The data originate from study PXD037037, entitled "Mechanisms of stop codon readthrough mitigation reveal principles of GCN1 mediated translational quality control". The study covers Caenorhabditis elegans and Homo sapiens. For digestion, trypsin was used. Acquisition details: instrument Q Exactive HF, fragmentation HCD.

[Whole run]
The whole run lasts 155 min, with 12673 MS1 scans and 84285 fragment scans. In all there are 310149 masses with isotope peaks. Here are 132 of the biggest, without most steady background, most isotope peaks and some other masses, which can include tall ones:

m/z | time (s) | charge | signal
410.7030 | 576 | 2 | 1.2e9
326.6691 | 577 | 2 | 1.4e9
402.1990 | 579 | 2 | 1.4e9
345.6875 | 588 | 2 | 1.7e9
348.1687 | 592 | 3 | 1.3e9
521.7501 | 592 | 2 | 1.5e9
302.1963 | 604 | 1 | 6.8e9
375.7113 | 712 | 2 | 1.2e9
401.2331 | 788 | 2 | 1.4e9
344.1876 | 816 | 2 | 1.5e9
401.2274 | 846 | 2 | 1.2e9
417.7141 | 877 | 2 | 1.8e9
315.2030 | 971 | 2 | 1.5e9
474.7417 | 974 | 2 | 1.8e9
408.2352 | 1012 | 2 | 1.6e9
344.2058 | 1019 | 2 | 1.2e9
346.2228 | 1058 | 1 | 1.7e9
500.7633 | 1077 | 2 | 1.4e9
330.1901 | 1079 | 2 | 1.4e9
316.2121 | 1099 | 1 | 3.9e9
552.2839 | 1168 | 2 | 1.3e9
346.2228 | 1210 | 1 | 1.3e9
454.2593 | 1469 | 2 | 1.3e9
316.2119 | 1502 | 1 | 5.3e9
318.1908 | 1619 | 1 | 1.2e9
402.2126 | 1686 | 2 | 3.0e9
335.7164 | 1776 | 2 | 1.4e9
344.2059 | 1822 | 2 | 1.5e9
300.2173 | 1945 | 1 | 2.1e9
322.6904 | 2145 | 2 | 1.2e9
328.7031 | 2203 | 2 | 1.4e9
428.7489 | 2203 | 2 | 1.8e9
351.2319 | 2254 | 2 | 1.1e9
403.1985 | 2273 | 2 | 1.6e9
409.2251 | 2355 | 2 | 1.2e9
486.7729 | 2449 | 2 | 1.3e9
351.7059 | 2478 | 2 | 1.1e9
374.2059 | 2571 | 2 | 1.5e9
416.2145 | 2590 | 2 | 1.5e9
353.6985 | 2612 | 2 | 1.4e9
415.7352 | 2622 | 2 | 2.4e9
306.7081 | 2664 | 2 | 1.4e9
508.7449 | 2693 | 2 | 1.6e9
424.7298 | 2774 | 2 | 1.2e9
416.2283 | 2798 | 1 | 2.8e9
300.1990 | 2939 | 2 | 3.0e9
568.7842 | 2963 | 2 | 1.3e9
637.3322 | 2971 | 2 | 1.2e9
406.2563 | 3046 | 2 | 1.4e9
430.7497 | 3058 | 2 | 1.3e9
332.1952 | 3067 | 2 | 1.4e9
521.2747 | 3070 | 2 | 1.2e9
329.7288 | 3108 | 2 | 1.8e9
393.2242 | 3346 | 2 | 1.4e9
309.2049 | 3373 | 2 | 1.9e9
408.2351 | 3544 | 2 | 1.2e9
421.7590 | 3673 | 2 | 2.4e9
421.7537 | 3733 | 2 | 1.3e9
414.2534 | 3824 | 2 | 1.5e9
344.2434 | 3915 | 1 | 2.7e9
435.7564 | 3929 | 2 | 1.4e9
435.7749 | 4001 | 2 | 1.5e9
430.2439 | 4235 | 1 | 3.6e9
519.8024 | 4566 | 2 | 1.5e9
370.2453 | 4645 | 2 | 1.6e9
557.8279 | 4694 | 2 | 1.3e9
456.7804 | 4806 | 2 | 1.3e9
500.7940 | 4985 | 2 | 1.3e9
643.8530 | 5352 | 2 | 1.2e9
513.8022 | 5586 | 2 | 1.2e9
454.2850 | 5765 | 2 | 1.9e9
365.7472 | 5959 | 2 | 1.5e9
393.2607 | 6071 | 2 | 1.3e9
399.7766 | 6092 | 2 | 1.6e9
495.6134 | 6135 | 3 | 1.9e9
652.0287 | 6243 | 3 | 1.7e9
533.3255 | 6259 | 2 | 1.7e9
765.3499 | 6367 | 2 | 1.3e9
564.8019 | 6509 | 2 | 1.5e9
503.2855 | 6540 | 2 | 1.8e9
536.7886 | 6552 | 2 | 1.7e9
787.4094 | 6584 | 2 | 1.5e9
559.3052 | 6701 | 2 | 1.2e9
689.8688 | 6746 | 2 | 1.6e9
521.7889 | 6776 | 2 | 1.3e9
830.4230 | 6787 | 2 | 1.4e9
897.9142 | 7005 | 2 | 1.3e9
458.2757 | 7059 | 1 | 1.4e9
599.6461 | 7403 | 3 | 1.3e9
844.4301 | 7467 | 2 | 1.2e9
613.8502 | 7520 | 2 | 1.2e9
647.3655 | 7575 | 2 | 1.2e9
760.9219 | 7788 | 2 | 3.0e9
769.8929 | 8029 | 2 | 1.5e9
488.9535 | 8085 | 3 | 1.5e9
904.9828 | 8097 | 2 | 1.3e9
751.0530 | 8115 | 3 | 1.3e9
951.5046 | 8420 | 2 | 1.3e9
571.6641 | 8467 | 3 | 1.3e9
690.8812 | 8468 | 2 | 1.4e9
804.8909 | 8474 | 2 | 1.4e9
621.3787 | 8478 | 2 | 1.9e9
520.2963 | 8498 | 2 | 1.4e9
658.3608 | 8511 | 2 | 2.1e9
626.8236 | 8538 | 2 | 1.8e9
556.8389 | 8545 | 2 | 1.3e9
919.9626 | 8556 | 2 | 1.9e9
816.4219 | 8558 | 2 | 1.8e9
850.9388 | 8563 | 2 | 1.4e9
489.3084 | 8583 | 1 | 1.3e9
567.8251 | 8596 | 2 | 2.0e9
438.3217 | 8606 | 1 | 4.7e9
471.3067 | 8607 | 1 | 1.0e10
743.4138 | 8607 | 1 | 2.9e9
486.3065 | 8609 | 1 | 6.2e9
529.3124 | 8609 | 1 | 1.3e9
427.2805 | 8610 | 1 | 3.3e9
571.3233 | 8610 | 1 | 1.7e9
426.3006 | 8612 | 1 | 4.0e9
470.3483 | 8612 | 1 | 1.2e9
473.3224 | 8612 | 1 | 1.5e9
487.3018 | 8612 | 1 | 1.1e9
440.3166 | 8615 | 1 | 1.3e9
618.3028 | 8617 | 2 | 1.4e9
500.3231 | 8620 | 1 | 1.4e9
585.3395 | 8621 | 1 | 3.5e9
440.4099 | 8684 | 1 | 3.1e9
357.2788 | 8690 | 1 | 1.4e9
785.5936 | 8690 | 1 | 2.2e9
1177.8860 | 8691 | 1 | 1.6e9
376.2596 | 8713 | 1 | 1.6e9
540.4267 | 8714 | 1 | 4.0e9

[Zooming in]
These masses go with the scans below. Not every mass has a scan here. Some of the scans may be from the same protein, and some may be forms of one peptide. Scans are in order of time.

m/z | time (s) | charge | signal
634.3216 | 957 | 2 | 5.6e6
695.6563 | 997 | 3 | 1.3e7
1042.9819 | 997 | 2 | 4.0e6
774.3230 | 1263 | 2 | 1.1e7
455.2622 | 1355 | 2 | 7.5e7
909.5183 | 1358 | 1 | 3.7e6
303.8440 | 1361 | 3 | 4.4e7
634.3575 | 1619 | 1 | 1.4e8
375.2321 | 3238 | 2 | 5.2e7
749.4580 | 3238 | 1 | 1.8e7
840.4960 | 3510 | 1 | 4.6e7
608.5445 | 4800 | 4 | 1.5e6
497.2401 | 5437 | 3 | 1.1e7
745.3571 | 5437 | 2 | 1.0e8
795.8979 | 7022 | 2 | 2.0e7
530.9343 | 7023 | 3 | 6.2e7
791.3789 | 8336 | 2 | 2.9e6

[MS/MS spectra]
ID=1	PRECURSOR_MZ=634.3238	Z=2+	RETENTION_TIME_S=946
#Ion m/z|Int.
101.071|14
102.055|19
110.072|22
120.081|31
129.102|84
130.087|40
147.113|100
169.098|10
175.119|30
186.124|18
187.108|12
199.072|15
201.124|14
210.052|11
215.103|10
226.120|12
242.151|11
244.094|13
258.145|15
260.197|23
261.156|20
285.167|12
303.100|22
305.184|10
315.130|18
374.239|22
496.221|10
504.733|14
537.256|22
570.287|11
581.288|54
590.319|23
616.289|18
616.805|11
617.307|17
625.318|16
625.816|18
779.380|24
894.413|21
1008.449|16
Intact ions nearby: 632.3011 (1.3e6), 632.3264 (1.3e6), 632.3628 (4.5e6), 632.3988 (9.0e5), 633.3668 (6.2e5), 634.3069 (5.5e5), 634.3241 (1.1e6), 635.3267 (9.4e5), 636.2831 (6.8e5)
Matches: {"QRHDLEN(deam)NLK": "90%", "QRHDLENN(deam)LK": "5%"}
Same sequence; the site is what is uncertain.
What each peak is, taking the likeliest candidate: {"147.113": "y1", "129.102": "y1-18", "130.087": "y1-17", "779.380": "b6", "260.197": "y2", "537.256": "b4", "374.239": "y3", "110.072": "imm. H", "894.413": "b7", "102.055": "imm. E", "625.816": "parent-17^2", "1008.449": "b8", "625.318": "parent-18^2", "101.071": "a1", "504.733": "b8^2", "285.167": "b2", "570.287": "y9^2", "496.221": "b8-17^2"}

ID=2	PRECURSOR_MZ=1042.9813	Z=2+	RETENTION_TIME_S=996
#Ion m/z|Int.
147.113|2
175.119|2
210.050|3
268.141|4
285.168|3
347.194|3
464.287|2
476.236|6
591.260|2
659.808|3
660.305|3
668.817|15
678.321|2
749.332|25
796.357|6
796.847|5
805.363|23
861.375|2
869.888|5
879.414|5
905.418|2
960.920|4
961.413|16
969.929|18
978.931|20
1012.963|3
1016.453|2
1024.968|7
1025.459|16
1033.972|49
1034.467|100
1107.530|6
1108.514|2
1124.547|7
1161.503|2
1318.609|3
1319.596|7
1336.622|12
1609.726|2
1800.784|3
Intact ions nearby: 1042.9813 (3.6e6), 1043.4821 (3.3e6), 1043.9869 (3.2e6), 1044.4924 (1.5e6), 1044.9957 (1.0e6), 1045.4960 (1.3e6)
Matches: {"QRPREEQAEPDGTDEAEK": "99%"}
What each peak is: {"1034.467": "parent-17^2", "1033.972": "parent-18^2", "749.332": "y7", "805.363": "b14^2", "969.929": "b17^2", "961.413": "y9", "668.817": "b11^2", "1336.622": "b11", "1124.547": "b9", "1319.596": "b11-17", "796.357": "b14-18^2", "1107.530": "b9-17", "476.236": "y4", "796.847": "b14-17^2", "869.888": "b15^2", "960.920": "b17-18^2", "268.141": "b2-17", "285.168": "b2", "1318.609": "b11-18", "660.305": "b11-17^2", "1800.784": "y16", "347.194": "y3", "659.808": "b11-18^2", "861.375": "b15-17^2", "147.113": "y1", "591.260": "y5", "905.418": "b16^2", "1161.503": "y11", "1609.726": "b14"}

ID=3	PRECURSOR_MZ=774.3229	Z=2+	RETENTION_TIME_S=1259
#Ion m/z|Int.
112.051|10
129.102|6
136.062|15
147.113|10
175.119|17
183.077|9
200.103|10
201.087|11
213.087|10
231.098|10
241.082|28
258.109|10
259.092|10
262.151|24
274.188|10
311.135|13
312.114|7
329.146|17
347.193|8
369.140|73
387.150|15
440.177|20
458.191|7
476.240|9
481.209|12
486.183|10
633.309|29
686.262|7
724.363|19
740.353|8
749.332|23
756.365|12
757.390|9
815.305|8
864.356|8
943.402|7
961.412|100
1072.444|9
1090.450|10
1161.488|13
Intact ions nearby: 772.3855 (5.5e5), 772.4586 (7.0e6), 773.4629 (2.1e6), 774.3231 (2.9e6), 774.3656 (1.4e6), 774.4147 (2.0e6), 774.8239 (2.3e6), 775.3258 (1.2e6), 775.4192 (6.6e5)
Against scan 2, this peptide measures about 537.32 Da lighter. Shared peaks include that scan's y1, y3, y4, y7, y9 and y11.
Matches: {"EEQAEPDGTDEAEK": "99%"}
What each peak is: {"961.412": "y9", "369.140": "b3-18", "241.082": "b2-18", "749.332": "y7", "440.177": "b4-18", "329.146": "int(EQA)", "387.150": "b3", "311.135": "int(EQA-18)", "1161.488": "y11", "481.209": "y9^2", "201.087": "int(AE)", "259.092": "b2", "200.103": "int(QA)", "231.098": "a2", "147.113": "y1", "213.087": "int(PD)", "258.109": "int(EQ)", "1090.450": "y10", "486.183": "int(PDGTD)", "1072.444": "y10-18", "476.240": "y4", "183.077": "int(AE-18)", "347.193": "y3", "864.356": "y8", "458.191": "b4", "943.402": "y9-18", "129.102": "y1-18"}

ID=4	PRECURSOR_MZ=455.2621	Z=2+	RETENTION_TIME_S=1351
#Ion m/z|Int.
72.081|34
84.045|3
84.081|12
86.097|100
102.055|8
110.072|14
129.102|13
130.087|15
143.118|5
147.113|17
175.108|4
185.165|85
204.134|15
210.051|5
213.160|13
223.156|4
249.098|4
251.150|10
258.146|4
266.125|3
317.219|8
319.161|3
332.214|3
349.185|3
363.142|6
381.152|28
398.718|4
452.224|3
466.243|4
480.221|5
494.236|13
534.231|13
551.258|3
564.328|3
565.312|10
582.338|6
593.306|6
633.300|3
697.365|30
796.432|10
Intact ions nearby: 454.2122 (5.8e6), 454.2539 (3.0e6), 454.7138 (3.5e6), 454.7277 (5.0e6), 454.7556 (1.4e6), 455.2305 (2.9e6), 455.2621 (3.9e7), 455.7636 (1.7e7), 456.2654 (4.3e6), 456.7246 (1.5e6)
Matches: {"LVDQHLGK": "99%"}
What each peak is: {"86.097": "imm. L/I", "185.165": "a2", "72.081": "imm. V", "697.365": "y6", "381.152": "int(DQH)", "147.113": "y1", "130.087": "y1-17", "204.134": "y2", "110.072": "imm. H", "129.102": "y1-18", "213.160": "b2", "494.236": "int(DQHL)", "84.081": "imm. K-17", "565.312": "y5-17", "796.432": "y7", "251.150": "int(HL)", "317.219": "y3", "582.338": "y5", "593.306": "b5", "480.221": "int(VDQH)", "398.718": "y7^2", "223.156": "int(HL-28)", "84.045": "imm. Q-17", "266.125": "int(QH)", "349.185": "y6^2"}

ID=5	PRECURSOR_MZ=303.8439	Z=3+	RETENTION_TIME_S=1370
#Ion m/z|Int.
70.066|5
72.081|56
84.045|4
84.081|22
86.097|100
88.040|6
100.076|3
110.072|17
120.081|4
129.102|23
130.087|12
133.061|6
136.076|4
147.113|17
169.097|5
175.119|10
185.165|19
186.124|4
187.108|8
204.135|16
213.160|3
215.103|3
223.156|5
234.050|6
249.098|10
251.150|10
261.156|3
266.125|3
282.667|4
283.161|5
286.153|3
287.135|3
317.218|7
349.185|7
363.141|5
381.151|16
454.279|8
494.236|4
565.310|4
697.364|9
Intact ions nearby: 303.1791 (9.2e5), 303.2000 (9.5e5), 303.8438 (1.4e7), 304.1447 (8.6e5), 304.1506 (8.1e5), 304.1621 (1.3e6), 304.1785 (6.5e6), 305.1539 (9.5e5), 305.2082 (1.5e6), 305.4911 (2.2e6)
Same neutral mass as scan 4, in a different charge state and at about the same time. Recurring here: scan 4's b2, y1, y2, y3, y6 and y6^2.
Matches: {"LVDQHLGK": "99%"}
What each peak is: {"86.097": "imm. L/I", "72.081": "imm. V", "129.102": "y1-18", "84.081": "imm. K-17", "185.165": "a2", "110.072": "imm. H", "147.113": "y1", "204.135": "y2", "381.151": "int(DQH)", "130.087": "y1-17", "251.150": "int(HL)", "697.364": "y6", "454.279": "y4", "187.108": "y2-17", "317.218": "y3", "349.185": "y6^2", "88.040": "imm. D", "283.161": "y5-17^2", "223.156": "int(HL-28)", "84.045": "imm. Q-17", "565.310": "y5-17", "494.236": "int(DQHL)", "186.124": "y2-18", "266.125": "int(QH)", "213.160": "b2", "215.103": "int(VD)"}

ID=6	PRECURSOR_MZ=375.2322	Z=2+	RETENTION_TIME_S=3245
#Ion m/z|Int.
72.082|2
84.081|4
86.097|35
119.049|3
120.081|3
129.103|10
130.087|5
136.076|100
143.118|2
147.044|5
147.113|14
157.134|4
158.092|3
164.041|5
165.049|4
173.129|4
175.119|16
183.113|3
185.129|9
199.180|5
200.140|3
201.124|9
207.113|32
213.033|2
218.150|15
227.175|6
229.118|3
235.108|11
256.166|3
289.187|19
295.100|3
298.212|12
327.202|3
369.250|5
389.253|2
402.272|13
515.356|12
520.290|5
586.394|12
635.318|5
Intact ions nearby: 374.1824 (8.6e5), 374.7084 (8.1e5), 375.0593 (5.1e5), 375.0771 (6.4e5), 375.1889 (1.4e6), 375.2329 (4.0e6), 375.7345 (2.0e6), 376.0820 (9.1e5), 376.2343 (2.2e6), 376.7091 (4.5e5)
Matches: {"YAILAAK": "99%"}
What each peak is: {"136.076": "imm. Y", "86.097": "imm. L/I", "207.113": "a2", "289.187": "y3", "218.150": "y2", "147.113": "y1", "402.272": "y4", "298.212": "int(AIL)", "515.356": "y5", "586.394": "y6", "235.108": "b2", "129.103": "y1-18", "185.129": "int(AI)", "201.124": "y2-17", "227.175": "int(IL)", "369.250": "int(AILA)", "199.180": "int(IL-28)", "130.087": "y1-17", "84.081": "imm. K-17", "157.134": "int(AI-28)", "256.166": "int(LAA)", "200.140": "y2-18"}

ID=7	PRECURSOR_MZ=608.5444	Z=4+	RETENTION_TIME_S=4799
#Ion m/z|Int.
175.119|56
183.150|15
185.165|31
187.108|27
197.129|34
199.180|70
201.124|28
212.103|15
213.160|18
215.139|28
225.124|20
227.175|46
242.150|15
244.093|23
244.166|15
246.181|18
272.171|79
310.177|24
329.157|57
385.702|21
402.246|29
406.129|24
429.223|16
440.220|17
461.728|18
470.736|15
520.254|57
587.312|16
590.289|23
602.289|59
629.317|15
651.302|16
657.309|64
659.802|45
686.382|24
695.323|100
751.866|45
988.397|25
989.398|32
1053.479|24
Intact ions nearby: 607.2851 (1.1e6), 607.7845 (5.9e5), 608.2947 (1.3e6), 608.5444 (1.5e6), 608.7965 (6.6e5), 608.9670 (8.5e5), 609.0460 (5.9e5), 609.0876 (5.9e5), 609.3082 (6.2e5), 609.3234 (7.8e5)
Matches: {"QLSELNDQLADNEDRTADVQR selected as M+1": "90%"}
What each peak is: {"695.323": "y12^2", "602.289": "y10^2", "175.119": "y1", "751.866": "y13^2", "659.802": "y11^2", "402.246": "y3", "225.124": "b2-17", "242.150": "b2"}

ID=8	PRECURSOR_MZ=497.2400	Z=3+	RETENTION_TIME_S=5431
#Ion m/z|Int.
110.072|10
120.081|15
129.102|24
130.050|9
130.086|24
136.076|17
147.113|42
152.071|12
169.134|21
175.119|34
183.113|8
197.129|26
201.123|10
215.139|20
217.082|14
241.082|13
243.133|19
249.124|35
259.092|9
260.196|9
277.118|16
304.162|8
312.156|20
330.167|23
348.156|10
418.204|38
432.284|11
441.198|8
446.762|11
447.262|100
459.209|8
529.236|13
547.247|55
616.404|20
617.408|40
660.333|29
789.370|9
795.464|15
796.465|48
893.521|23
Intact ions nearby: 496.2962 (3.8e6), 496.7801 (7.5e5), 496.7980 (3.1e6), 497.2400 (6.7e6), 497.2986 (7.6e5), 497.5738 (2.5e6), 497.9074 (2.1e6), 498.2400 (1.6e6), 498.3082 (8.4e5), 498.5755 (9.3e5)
Matches: {"ISELEEELENER": "99%"}
What each peak is: {"547.247": "y4", "418.204": "y3", "175.119": "y1", "660.333": "y5", "330.167": "b3", "312.156": "b3-18", "529.236": "y4-18", "201.123": "b2", "789.370": "y6", "304.162": "y2", "183.113": "b2-18", "459.209": "int(SELE)"}

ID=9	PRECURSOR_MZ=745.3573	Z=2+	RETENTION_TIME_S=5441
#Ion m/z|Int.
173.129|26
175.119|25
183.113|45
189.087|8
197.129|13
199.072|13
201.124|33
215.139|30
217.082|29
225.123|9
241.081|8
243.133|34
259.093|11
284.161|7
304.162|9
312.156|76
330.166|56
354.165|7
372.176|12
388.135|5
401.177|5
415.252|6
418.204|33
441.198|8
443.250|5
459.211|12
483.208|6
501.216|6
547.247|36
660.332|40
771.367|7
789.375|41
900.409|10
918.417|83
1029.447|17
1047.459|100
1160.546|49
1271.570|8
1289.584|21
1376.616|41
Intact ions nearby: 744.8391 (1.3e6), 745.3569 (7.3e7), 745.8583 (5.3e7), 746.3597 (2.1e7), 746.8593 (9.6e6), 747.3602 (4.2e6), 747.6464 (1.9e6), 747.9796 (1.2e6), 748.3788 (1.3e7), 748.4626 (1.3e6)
The same neutral mass as scan 8, at another charge and at about the same time. Shared peaks include scan 8's b2, b3, y1, y2, y3, y4, y5 and y6.
Matches: {"ISELEEELENER": "99%"}
What each peak is: {"1047.459": "y8", "918.417": "y7", "312.156": "b3-18", "330.166": "b3", "1160.546": "y9", "183.113": "b2-18", "789.375": "y6", "1376.616": "y11", "660.332": "y5", "547.247": "y4", "243.133": "int(EL)", "201.124": "b2", "418.204": "y3", "215.139": "int(EL-28)", "217.082": "int(SE)", "173.129": "a2", "175.119": "y1", "1289.584": "y10", "1029.447": "y8-18", "199.072": "int(SE-18)", "372.176": "int(ELE)", "459.211": "int(SELE)", "259.093": "int(EE)", "900.409": "y7-18", "304.162": "y2", "225.123": "int(EL-18)", "1271.570": "y10-18", "189.087": "int(SE-28)", "241.081": "int(EE-18)", "771.367": "y6-18", "354.165": "int(ELE-18)", "501.216": "int(ELEE)", "415.252": "a4", "401.177": "y3-17", "388.135": "int(EEE)", "443.250": "b4"}

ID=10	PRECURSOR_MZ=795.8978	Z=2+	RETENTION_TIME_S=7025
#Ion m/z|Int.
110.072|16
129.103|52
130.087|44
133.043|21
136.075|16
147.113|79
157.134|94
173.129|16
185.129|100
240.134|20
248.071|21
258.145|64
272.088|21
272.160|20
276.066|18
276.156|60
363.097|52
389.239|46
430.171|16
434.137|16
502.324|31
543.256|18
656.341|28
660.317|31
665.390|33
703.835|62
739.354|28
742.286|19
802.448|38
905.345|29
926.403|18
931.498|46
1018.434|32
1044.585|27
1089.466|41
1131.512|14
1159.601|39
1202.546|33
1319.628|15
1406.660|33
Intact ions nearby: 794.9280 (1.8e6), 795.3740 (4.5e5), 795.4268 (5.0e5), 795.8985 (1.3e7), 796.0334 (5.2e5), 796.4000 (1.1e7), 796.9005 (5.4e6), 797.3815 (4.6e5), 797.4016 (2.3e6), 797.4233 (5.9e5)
Matches: {"LASC(cam)DIEHYLLEK": "99%"}
What each peak is: {"185.129": "b2", "157.134": "a2", "147.113": "y1", "258.145": "y2-18", "703.835": "y11^2", "276.156": "y2", "129.103": "y1-18", "363.097": "int(SC(cam)D)", "931.498": "y7", "389.239": "y3", "130.087": "y1-17", "1089.466": "b9", "1159.601": "y9", "802.448": "y6", "1202.546": "b10", "665.390": "y5", "1406.660": "y11", "660.317": "y10^2", "502.324": "y4", "739.354": "y12^2", "1044.585": "y8", "133.043": "imm. C(cam)", "248.071": "int(SC(cam))", "272.160": "b3", "276.066": "int(C(cam)D)", "543.256": "int(IEHY)", "926.403": "b8", "136.075": "imm. Y", "110.072": "imm. H", "434.137": "int(ASC(cam)D)", "430.171": "int(EHY)", "1319.628": "y10"}

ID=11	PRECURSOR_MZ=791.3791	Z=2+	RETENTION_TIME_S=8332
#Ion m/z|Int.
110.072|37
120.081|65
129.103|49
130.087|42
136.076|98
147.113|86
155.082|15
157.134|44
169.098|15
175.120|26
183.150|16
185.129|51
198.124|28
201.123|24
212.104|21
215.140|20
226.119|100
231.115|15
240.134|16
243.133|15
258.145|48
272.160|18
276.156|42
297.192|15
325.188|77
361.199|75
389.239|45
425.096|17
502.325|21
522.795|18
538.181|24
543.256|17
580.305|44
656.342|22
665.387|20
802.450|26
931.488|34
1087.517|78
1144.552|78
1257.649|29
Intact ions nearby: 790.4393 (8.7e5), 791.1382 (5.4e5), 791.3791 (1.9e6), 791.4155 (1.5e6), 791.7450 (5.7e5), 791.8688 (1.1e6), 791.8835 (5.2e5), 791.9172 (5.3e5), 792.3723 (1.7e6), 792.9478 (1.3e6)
Compared with scan 10, the neutral mass is about 9.04 Da lighter. The peaks in common include scan 10's b3, y1, y2, y3, y4, y5, y6 and y7.
Matches: {"LASC(triox)DIEHYLLEK": "90%"}
What each peak is: {"136.076": "imm. Y", "147.113": "y1", "185.129": "b2", "129.103": "y1-18", "258.145": "y2-18", "389.239": "y3", "157.134": "a2", "580.305": "y9^2", "130.087": "y1-17", "276.156": "y2", "110.072": "imm. H", "931.488": "y7", "802.450": "y6", "538.181": "b5", "502.325": "y4", "215.140": "int(IE-28)", "665.387": "y5", "522.795": "y8^2", "272.160": "b3", "543.256": "int(IEHY)", "425.096": "int(ASC(triox)D)", "243.133": "int(IE)"}

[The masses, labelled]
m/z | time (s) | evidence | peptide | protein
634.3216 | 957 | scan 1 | QRHDLEN(deam)NLK (site uncertain) | unc-54
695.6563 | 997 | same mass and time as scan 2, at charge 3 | QRPREEQAEPDGTDEAEK | unc-54
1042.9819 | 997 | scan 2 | QRPREEQAEPDGTDEAEK | unc-54
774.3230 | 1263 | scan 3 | EEQAEPDGTDEAEK | unc-54
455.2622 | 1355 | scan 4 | LVDQHLGK | unc-54
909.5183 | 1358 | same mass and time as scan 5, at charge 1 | LVDQHLGK | unc-54
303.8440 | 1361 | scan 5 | LVDQHLGK | unc-54
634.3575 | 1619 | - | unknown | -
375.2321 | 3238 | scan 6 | YAILAAK | unc-54 (or a close relative)
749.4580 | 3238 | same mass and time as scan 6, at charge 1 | YAILAAK | unc-54 (or a close relative)
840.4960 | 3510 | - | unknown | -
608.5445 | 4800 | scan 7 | QLSELNDQLADNEDRTADVQR selected as M+1 | unc-54
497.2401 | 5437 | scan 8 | ISELEEELENER | unc-54
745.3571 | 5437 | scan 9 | ISELEEELENER | unc-54
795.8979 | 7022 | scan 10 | LASC(cam)DIEHYLLEK | unc-54 (or a close relative)
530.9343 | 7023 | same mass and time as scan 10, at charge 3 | LASC(cam)DIEHYLLEK | unc-54 (or a close relative)
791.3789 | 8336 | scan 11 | LASC(triox)DIEHYLLEK | unc-54 (or a close relative)

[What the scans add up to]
- Scans 1, 2, 3, 4, 5, 6, 7, 8, 9, 10 and 11: 8 peptides of Myosin-4 (unc-54, P02566). These scans cover residues 256-268, 364-381, 551-558, 729-735, 927-947, 1081-1090 and 1124-1135 of its 1963 residues. 2 of the peptides could also come from a close relative.